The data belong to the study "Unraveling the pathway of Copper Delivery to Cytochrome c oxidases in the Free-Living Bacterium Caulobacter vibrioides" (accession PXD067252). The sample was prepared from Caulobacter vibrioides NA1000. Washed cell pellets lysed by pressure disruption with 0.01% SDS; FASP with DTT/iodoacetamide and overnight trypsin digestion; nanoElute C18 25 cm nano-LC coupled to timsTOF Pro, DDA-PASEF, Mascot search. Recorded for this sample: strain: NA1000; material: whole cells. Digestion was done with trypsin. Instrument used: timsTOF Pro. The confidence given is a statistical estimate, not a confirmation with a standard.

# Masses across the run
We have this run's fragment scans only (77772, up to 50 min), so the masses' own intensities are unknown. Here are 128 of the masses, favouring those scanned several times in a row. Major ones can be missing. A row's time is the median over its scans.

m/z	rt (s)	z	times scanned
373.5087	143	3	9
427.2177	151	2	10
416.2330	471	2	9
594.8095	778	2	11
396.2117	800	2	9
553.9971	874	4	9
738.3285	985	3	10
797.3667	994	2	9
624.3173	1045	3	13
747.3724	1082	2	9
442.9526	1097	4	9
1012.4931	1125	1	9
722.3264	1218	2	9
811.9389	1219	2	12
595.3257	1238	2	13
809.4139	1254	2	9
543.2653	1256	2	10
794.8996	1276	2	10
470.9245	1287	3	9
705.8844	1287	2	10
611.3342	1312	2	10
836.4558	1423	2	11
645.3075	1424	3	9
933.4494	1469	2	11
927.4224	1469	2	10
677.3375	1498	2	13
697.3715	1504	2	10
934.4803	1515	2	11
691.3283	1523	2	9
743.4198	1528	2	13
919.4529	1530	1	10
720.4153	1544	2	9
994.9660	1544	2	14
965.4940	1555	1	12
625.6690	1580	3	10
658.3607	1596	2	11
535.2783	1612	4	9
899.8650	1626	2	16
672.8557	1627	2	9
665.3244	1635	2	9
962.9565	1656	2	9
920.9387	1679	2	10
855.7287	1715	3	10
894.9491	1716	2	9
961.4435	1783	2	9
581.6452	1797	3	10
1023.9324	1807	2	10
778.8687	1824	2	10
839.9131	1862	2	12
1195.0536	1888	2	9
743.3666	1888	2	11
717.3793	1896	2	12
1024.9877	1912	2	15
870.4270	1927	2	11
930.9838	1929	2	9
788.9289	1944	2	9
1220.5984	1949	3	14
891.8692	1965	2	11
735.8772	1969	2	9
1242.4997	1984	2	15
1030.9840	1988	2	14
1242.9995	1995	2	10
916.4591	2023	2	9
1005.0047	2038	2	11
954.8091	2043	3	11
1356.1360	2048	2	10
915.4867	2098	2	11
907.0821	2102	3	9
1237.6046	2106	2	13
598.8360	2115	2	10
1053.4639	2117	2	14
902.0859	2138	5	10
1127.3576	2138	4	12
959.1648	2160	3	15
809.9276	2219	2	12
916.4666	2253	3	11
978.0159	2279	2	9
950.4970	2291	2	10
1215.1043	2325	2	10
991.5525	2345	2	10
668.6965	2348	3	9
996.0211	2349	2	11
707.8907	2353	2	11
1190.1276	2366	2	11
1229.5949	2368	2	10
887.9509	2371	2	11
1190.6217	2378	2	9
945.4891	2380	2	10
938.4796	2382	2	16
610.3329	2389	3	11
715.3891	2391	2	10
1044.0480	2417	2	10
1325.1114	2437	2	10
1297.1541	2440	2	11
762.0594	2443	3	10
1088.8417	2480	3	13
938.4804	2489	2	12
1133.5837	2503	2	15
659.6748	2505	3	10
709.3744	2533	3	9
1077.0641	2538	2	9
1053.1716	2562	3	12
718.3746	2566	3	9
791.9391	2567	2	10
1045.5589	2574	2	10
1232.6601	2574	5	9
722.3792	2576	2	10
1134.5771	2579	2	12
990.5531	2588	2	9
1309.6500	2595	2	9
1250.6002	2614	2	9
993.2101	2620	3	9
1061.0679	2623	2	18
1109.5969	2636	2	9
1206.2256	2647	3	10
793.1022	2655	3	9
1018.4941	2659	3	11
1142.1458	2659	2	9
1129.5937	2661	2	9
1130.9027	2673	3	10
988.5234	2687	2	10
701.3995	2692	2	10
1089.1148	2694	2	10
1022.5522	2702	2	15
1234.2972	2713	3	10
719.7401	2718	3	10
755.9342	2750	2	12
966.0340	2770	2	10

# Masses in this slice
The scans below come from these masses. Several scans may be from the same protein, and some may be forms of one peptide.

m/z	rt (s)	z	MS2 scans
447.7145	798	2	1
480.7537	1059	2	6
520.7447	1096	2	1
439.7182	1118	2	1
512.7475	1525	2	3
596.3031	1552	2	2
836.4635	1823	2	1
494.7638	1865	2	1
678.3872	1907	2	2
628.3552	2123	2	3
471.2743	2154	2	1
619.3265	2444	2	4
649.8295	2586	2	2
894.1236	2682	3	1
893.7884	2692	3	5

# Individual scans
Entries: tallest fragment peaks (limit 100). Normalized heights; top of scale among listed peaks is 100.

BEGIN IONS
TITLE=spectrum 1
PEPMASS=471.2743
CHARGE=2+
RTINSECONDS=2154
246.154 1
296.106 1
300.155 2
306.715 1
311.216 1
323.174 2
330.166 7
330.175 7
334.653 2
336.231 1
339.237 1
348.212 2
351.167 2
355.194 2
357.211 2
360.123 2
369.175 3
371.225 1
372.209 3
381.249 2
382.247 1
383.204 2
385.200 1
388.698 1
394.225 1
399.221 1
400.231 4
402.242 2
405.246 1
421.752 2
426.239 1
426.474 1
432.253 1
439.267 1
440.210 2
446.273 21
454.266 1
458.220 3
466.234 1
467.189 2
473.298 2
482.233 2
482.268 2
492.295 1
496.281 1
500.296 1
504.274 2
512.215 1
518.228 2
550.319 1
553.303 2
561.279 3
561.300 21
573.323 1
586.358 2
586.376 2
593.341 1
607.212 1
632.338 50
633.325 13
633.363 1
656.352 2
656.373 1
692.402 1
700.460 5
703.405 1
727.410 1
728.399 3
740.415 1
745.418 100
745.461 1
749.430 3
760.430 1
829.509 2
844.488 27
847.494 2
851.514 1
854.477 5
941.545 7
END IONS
Fragment matches:
ion	m/z
y_2 +AR	246.15
y_4 +VT	446.27
y_5 +D	561.30
y_6 +A	632.34
y_7 +I	745.42
y_8 +V	844.49
b_4	381.25
b_5 +D	496.28
y_3-NH3	330.18
y_7-H2O	727.41
y_7-NH3	728.40
p	941.55
internal-IAD	300.16
internal-VIAD	399.22
Peptide: PVIADVTAR, probability 0.99

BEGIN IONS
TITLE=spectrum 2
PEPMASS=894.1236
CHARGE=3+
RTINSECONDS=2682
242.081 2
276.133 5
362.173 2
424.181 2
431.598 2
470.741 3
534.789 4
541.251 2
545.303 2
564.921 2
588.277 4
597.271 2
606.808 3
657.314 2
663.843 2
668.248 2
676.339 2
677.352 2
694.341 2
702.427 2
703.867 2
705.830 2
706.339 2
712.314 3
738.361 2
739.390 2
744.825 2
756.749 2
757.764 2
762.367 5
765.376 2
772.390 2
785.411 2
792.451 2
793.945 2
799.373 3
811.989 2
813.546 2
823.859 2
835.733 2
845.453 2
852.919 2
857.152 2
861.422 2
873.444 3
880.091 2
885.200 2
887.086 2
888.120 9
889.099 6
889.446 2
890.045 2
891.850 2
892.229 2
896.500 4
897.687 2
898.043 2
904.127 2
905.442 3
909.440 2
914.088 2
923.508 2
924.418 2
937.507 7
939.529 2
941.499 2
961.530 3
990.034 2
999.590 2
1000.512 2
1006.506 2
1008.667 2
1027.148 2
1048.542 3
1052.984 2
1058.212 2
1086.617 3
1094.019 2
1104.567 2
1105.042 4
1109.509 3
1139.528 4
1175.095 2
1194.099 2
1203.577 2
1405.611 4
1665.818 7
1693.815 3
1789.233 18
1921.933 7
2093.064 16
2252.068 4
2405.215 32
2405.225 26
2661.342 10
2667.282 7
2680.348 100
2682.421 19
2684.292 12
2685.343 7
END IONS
Fragment matches: no ion series assigned
Peptide: not identified

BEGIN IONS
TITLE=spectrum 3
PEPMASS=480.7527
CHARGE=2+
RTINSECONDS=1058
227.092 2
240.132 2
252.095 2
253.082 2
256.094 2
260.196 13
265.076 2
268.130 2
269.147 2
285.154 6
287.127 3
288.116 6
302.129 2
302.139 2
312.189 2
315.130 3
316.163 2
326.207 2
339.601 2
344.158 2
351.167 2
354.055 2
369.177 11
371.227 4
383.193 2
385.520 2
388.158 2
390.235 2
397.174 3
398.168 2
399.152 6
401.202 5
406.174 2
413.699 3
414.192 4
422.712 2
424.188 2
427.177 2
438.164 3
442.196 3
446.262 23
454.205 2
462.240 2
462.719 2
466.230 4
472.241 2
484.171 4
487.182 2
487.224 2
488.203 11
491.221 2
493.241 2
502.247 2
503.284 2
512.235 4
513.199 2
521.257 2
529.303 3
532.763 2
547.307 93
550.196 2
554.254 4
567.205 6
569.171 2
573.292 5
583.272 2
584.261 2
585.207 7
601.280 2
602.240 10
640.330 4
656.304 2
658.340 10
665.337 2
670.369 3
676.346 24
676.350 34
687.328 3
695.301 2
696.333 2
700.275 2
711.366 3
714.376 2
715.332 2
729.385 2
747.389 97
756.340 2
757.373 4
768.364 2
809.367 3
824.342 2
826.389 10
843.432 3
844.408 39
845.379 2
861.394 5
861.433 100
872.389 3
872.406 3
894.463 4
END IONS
Fragment matches:
ion	m/z
y_2 +LK	260.20
y_4 +GE	446.26
y_5 +T	547.31
y_6 +E	676.35
y_7 +A	747.39
y_8 +N	861.43
b_3 +VNA	285.15
b_4 +E	414.19
y_3-H2O	371.23
y_5-H2O	529.30
y_6-H2O	658.34
y_7-H2O	729.39
y_8-H2O	843.43
y_8-NH3	844.41
y_8-NH3^2	422.71
b_3-NH3	268.13
b_4-NH3	397.17
b_6-H2O	554.25
p-NH3^2	472.24
internal-ETG	288.12
internal-NAE	315.13
internal-TGEL	401.20
Peptide: VNAETGELK, probability 0.99

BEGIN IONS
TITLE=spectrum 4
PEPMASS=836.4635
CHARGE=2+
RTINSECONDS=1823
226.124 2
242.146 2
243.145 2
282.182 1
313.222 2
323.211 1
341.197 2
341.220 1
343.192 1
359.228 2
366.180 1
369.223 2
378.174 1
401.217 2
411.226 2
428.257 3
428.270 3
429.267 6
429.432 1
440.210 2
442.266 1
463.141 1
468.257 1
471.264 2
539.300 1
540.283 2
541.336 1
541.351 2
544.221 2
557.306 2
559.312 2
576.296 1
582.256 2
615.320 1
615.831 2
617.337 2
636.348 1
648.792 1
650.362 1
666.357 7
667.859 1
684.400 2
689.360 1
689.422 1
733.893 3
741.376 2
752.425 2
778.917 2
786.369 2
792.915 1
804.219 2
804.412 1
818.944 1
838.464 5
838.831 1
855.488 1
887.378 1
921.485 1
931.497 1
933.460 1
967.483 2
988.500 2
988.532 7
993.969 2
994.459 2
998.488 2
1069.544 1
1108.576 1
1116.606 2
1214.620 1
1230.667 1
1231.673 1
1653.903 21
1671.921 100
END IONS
Fragment matches:
ion	m/z
y_4	428.26
y_5 +I	541.35
y_8 +NEF	931.50
y_9 +G	988.53
y_10 +K	1116.61
y_11 +N	1230.67
y_11^2	615.83
y_12^2 +T	666.36
b_3 +VAA	242.15
b_4 +V	341.22
b_5 +T	442.27
b_7 +NK	684.40
b_4-H2O	323.21
b_10-NH3	967.48
a_4	313.22
p	1671.92
y_11 iso1	1231.67
Peptide: VAAVTNKGNEFIPVGR, probability 0.90

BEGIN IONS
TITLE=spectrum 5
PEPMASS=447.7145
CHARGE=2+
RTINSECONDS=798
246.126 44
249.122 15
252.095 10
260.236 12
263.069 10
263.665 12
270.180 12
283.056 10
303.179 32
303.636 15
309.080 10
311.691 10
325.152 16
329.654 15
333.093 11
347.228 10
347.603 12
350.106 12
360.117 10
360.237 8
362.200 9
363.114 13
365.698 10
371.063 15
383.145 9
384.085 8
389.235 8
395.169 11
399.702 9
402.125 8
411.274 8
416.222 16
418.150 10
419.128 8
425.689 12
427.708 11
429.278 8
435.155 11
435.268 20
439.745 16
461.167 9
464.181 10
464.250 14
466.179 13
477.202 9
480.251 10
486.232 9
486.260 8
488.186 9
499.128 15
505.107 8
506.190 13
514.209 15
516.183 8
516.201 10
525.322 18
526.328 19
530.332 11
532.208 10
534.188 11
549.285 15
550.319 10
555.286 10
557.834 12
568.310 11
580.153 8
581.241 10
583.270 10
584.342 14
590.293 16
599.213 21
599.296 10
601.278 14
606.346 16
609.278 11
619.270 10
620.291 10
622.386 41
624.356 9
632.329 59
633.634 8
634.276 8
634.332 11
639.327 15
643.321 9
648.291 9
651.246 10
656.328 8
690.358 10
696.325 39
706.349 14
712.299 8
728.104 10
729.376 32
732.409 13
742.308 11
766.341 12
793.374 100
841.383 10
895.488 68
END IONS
Fragment matches:
ion	m/z
y_3 +SIK	347.23
y_5 +DS	549.29
y_6 +M[Oxidation]	696.33
y_7 +P	793.37
b_4	461.17
y_7-CH4SO	729.38
Peptide: TPM[Oxidation]DSSIK, probability 0.90

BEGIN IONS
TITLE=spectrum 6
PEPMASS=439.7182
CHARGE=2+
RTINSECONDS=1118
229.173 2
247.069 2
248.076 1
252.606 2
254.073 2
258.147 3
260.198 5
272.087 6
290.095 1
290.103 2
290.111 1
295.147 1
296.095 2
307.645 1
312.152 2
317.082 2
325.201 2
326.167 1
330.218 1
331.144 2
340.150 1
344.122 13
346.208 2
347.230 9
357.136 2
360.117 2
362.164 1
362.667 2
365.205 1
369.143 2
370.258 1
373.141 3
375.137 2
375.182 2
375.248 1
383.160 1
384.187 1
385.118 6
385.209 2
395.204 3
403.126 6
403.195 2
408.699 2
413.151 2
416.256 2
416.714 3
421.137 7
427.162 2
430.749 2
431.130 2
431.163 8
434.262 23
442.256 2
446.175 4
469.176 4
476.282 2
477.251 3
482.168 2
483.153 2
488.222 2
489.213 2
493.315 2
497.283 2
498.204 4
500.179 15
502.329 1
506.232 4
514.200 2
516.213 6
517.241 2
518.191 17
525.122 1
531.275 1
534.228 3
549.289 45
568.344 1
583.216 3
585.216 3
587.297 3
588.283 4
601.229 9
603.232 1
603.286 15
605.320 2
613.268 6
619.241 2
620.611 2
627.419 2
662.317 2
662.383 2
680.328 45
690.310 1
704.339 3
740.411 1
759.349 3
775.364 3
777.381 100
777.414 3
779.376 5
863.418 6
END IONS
Compared with scan 5, this peptide measures about 15.99 Da lighter. The peaks in common include scan 5's y_3 and y_5. Moved by the same mass: that scan's y_6 to 680.33, y_7 to 777.38.
Fragment matches:
ion	m/z
y_2 +IK	260.20
y_3 +S	347.23
y_4 +S	434.26
y_5 +D	549.29
y_6 +M	680.33
y_7 +P	777.38
b_6	619.24
y_4-H2O	416.26
y_5-H2O	531.28
y_6-H2O	662.32
b_4-H2O	427.16
b_5-H2O	514.20
b_6-H2O	601.23
internal-MDSS	421.14
internal-PMDS	431.16
internal-PMDSS	518.19
Peptide: TPMDSSIK, probability 0.99

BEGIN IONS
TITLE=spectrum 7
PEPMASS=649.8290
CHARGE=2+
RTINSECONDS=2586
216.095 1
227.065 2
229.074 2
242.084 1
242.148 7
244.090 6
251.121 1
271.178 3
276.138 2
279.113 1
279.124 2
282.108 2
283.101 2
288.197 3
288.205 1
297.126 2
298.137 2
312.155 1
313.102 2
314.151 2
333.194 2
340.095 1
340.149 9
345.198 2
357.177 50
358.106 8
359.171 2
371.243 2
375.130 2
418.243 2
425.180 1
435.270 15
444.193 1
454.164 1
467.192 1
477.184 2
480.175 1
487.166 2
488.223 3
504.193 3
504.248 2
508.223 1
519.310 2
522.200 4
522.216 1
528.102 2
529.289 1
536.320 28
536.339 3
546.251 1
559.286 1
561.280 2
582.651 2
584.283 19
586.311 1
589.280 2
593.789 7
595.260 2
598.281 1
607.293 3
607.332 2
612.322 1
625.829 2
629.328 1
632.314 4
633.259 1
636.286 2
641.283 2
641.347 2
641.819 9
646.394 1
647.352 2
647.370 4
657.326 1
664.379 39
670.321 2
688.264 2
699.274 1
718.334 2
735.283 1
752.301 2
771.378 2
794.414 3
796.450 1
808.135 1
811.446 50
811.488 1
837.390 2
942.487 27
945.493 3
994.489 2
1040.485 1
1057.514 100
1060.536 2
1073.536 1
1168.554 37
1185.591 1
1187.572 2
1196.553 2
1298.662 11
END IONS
Fragment matches:
ion	m/z
y_2 +LR	288.21
y_3 +F	435.27
y_4 +T	536.32
y_5 +Q	664.38
y_6 +F	811.45
y_7 +M	942.49
y_8 +D	1057.51
b_2 +LQ	242.15
b_3 +D	357.18
y_2-NH3	271.18
y_3-NH3	418.24
y_5-NH3	647.35
y_6-NH3	794.41
y_8-NH3	1040.49
y_9-NH3	1168.55
y_9-H2O^2	584.28
b_3-NH3	340.15
p	1298.66
internal-MFQT	508.22
internal-QDMF	522.20
Peptide: LQDMFQTFLR, probability 0.99

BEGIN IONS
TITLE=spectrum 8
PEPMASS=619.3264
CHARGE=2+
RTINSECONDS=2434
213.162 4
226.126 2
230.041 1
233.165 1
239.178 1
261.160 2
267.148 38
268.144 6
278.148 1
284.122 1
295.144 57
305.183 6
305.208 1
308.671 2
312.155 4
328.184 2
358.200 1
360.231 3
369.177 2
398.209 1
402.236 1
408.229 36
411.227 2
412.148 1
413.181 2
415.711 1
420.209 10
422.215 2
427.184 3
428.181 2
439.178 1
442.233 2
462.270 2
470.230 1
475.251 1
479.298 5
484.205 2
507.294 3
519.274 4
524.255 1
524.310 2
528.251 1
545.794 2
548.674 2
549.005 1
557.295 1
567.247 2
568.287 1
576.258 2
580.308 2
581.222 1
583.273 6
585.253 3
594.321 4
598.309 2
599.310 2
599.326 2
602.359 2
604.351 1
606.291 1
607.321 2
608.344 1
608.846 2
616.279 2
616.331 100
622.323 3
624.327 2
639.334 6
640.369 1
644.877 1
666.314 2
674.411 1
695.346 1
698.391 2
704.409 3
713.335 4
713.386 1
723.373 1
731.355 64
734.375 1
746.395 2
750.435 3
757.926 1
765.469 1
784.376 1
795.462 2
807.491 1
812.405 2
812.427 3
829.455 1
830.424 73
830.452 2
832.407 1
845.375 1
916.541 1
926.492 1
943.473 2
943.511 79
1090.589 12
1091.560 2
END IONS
Fragment matches:
ion	m/z
y_3 +GTK	305.18
y_4 +D	420.21
y_5 +V	519.27
y_6 +P	616.33
y_6^2	308.67
y_7 +D	731.36
y_8 +V	830.42
y_8^2	415.71
y_9 +L	943.51
y_10 +F	1090.59
y_10^2	545.79
b_2 +FF	295.14
b_3 +L	408.23
b_4 +V	507.29
b_5 +D	622.32
b_10	1091.56
y_6-H2O	598.31
y_6-NH3	599.31
y_7-H2O	713.34
y_8-H2O	812.41
y_9-NH3	926.49
a_2	267.15
internal-LV	213.16
internal-FL-CO	233.17
internal-FL	261.16
internal-VDP	312.16
internal-FLV	360.23
internal-PVDG	369.18
internal-VDPV	411.23
internal-DPVD	427.18
Peptide: FFLVDPVDGTK, probability 0.99

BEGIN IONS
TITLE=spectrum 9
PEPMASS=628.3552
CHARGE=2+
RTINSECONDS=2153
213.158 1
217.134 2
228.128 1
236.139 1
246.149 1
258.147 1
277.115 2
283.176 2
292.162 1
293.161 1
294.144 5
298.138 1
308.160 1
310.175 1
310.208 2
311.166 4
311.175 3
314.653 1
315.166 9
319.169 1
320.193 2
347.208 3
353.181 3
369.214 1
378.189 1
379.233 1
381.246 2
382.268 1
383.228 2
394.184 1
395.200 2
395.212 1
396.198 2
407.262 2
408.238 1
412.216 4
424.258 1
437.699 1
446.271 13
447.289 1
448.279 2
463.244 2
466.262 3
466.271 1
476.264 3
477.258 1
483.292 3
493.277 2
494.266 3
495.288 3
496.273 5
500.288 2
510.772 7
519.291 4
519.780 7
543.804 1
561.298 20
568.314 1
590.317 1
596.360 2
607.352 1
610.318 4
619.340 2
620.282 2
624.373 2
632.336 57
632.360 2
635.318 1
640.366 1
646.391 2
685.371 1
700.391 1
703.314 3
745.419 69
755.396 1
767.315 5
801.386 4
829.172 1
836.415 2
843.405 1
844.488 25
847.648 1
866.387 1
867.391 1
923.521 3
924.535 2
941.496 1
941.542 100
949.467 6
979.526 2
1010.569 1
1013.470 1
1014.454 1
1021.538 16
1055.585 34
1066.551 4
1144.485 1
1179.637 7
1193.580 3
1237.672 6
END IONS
Compared with scan 1, the neutral mass is about 314.16 Da heavier. Shared peaks include that scan's y_4, y_5, y_6, y_7 and y_8.
Fragment matches:
ion	m/z
y_3 +TAR	347.21
y_4 +V	446.27
y_5 +D	561.30
y_6 +A	632.34
y_7 +I	745.42
y_8 +V	844.49
y_9 +P	941.54
y_10 +N	1055.59
b_3 +SLN	315.17
b_4 +P	412.22
b_6 +VI	624.37
y_6-NH3^2	308.16
y_9-H2O	923.52
y_10-H2O^2	519.29
y_10-NH3^2	519.78
b_3-NH3	298.14
b_5-H2O	493.28
b_5-NH3	494.27
b_6-NH3	607.35
p-H2O^2	619.34
internal-VI	213.16
internal-LNPV	424.26
internal-PVIAD	496.27
Peptide: SLNPVIADVTAR, probability 0.99

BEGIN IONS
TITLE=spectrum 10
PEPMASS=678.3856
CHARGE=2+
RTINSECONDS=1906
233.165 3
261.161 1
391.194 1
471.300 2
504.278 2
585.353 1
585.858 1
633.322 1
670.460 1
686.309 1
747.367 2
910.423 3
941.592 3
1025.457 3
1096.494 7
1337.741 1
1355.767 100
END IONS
Fragment matches:
ion	m/z
y_6	670.46
y_8 +RD	941.59
y_8^2	471.30
y_10^2 +LD	585.35
b_6	686.31
p	1355.77
y_10^2 iso1	585.86
Peptide: GELDRDVVVVVR, probability 0.90
Further peaks fit a co-eluting peptide: FIADYNEISER [z=2] - b_2 261.16, y_3 391.19, y_4 504.28, y_5 633.32, y_6 747.37, y_7 910.42, y_8 1025.46, y_9 1096.49

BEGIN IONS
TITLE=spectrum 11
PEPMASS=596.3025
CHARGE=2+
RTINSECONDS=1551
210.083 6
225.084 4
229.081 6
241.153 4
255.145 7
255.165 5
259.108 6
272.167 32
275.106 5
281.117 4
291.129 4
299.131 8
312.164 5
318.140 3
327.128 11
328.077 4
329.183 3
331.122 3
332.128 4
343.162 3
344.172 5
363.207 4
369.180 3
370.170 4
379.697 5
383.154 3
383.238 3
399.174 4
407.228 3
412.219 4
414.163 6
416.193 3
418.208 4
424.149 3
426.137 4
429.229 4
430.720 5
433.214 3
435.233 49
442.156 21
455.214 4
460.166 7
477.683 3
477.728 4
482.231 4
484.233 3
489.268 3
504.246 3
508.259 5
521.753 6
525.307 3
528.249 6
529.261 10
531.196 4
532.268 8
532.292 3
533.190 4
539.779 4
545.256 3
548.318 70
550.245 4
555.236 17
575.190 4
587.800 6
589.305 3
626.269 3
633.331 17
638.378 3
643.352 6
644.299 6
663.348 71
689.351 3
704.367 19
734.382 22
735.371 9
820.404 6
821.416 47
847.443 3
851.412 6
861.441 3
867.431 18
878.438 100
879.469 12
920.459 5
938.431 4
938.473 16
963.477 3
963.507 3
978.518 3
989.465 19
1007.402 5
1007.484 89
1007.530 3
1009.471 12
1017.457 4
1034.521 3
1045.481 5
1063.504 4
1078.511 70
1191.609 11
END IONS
Fragment matches:
ion	m/z
y_2 +PR	272.17
y_3 +Y	435.23
y_4 +I	548.32
y_5 +D	663.35
y_6 +A	734.38
y_7 +S	821.42
y_8 +G	878.44
y_9 +E	1007.48
y_9^2	504.25
y_10 +A	1078.51
b_6	529.26
b_7 +D	644.30
y_2-NH3	255.15
y_3-NH3	418.21
y_8-H2O^2	430.72
y_9-H2O	989.47
b_7-H2O	626.27
p-NH3^2	587.80
p	1191.61
internal-GSAD	331.12
Peptide: IAEGSADIYPR, probability 0.99

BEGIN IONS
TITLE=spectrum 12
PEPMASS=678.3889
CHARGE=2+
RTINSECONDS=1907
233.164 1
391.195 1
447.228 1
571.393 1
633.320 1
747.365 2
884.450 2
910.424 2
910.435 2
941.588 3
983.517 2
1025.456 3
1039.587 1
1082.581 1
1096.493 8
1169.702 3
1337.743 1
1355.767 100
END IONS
Fragment matches:
ion	m/z
y_5	571.39
y_8 +RDV	941.59
y_10 +LD	1169.70
b_8	884.45
b_9 +V	983.52
b_10 +V	1082.58
y_9-NH3	1039.59
p	1355.77
Peptide: GELDRDVVVVVR, probability 0.90
Further peaks fit a co-eluting peptide: FIADYNEISER [z=2] - y_3 391.20, y_5 633.32, y_6 747.37, y_7 910.42, y_8 1025.46, y_9 1096.49

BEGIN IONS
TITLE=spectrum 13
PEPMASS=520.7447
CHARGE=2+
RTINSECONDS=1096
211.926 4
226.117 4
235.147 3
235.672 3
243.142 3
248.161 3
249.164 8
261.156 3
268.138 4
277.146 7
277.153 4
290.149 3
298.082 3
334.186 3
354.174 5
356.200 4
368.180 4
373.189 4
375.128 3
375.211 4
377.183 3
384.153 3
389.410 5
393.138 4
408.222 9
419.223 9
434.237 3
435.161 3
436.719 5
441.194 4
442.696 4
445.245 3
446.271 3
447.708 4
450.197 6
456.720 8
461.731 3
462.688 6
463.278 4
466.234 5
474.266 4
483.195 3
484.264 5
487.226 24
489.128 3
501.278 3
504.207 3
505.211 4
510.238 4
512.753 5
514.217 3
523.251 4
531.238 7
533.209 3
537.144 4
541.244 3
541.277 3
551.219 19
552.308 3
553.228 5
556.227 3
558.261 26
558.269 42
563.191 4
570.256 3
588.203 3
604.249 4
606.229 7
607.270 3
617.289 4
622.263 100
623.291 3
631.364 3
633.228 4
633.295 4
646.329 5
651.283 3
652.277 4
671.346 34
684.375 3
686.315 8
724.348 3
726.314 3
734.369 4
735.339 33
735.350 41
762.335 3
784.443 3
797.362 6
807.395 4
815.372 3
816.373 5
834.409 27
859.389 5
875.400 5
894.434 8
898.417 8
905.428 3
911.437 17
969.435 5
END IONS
Fragment matches:
ion	m/z
y_2 +DR	290.15
y_4 +NM[Oxidation]	551.22
y_5 +A	622.26
y_6 +L	735.35
y_6^2	368.18
y_7 +Y	898.42
y_8 +A	969.44
b_4	419.22
y_4-CH4SO	487.23
y_4-H2O	533.21
y_5-CH4SO	558.27
y_5-H2O	604.25
y_6-CH4SO	671.35
y_7-CH4SO	834.41
y_7-NH3^2	441.19
Peptide: AAYLANM[Oxidation]DR, probability 0.99

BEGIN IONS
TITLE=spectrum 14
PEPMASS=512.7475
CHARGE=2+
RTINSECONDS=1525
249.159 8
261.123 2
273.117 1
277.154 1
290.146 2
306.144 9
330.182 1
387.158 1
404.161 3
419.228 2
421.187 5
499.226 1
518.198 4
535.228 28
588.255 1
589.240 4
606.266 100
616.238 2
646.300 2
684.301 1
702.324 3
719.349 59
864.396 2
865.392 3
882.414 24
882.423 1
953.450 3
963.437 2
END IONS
Against scan 13, the neutral mass is about 15.99 Da lighter. Recurring here: scan 13's b_4 and y_2. Moved by the same mass: that scan's y_4 to 535.23, y_5 to 606.27, y_6 to 719.35, y_7 to 882.41, y_8 to 953.45.
Fragment matches:
ion	m/z
y_2 +DR	290.15
y_3 +M	421.19
y_4 +N	535.23
y_5 +A	606.27
y_6 +L	719.35
y_7 +Y	882.41
y_8 +A	953.45
b_3 +AAY	306.14
b_4 +L	419.23
y_2-NH3	273.12
y_3-NH3	404.16
y_4-NH3	518.20
y_5-H2O	588.26
y_5-NH3	589.24
y_6-NH3	702.32
y_7-H2O	864.40
y_7-NH3	865.39
internal-YL-CO	249.16
internal-YL	277.15
Peptide: AAYLANMDR, probability 0.99

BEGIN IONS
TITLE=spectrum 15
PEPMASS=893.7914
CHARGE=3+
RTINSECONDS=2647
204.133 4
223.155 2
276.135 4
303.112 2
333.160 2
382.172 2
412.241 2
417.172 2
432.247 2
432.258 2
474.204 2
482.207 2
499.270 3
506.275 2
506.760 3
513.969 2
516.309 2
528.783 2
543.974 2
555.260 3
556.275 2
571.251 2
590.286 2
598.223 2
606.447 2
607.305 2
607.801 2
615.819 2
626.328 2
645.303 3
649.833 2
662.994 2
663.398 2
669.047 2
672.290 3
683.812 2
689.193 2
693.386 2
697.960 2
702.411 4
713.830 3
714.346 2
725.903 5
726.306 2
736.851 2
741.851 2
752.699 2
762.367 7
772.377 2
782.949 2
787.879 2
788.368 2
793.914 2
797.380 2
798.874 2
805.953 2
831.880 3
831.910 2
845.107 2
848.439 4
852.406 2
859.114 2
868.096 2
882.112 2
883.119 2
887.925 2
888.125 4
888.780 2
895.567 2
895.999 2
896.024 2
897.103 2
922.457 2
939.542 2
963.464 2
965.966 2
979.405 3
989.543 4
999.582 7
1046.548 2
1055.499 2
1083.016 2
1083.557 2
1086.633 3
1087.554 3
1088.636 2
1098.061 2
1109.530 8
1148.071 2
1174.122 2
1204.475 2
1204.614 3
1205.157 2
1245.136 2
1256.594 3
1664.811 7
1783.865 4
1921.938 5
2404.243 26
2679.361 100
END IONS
Fragment matches:
ion	m/z
y_4	516.31
y_6 +SV	702.41
y_9 +PSI	999.58
y_10 +S	1086.63
y_13^2 +HNL	725.90
y_18^2	989.54
y_19^2 +N	1046.55
y_22^2 +PSA	1174.12
y_23 +G	2404.24
b_2 +FQ	276.14
b_3 +G	333.16
b_13^2	683.81
b_15^2 +NL	797.38
b_6-NH3	571.25
b_15-H2O^2	788.37
b_16-H2O^2	831.88
p-NH3^3	888.13
p	2679.36
internal-NGM	303.11
Peptide: FQGPSANGMPELHNLSPSISVLLDR, probability 0.90

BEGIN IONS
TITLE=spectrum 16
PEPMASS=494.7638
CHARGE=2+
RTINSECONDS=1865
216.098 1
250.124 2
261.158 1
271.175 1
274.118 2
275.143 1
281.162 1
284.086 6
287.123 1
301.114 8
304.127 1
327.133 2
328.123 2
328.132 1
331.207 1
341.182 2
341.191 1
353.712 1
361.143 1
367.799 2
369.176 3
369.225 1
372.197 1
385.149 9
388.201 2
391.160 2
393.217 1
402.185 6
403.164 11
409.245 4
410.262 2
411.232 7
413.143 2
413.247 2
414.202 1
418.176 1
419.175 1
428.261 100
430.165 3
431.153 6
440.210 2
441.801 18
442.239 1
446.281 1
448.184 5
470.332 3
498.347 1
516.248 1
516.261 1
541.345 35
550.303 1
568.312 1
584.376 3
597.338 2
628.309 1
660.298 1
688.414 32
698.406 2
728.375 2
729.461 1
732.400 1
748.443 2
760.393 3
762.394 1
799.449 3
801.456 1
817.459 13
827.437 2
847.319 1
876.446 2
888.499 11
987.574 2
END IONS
Fragment matches:
ion	m/z
y_3 +VGR	331.21
y_4 +P	428.26
y_5 +I	541.35
y_5^2	271.18
y_6 +F	688.41
y_7 +E	817.46
b_3 +GNE	301.11
b_4 +F	448.18
y_4-NH3	411.23
y_7-H2O	799.45
b_3-NH3	284.09
b_4-NH3	431.15
internal-FI	261.16
internal-NEF	391.16
Peptide: GNEFIPVGR, probability 0.99

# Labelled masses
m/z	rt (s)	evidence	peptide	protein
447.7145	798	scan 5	TPM[Oxidation]DSSIK	cysQ
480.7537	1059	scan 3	VNAETGELK	edd
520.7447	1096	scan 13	AAYLANM[Oxidation]DR	edd
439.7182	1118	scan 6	TPMDSSIK	cysQ
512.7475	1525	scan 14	AAYLANMDR	edd
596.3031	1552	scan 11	IAEGSADIYPR	cysQ
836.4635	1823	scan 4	VAAVTNKGNEFIPVGR	edd
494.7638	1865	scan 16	GNEFIPVGR	edd
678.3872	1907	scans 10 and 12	GELDRDVVVVVR	edd
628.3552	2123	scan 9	SLNPVIADVTAR	edd
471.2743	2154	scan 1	PVIADVTAR	edd
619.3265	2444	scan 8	FFLVDPVDGTK	cysQ
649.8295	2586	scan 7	LQDMFQTFLR	fliL
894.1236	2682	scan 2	no label	-
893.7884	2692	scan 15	FQGPSANGMPELHNLSPSISVLLDR	edd

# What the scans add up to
- Scans 1, 3, 4, 9, 10, 12, 13, 14, 15 and 16: 8 peptides of Phosphogluconate dehydratase (edd, A0A0H3CB86). These scans cover residues 2-13, 23-31, 267-282, 466-502 and 548-556 of its 602 residues.
- Scans 5, 6, 8 and 11: 3 peptides of 3'(2'),5'-bisphosphate nucleotidase CysQ (cysQ, A0A0H3CCK9). These scans cover residues 91-101, 192-199 and 203-213 of its 265 residues.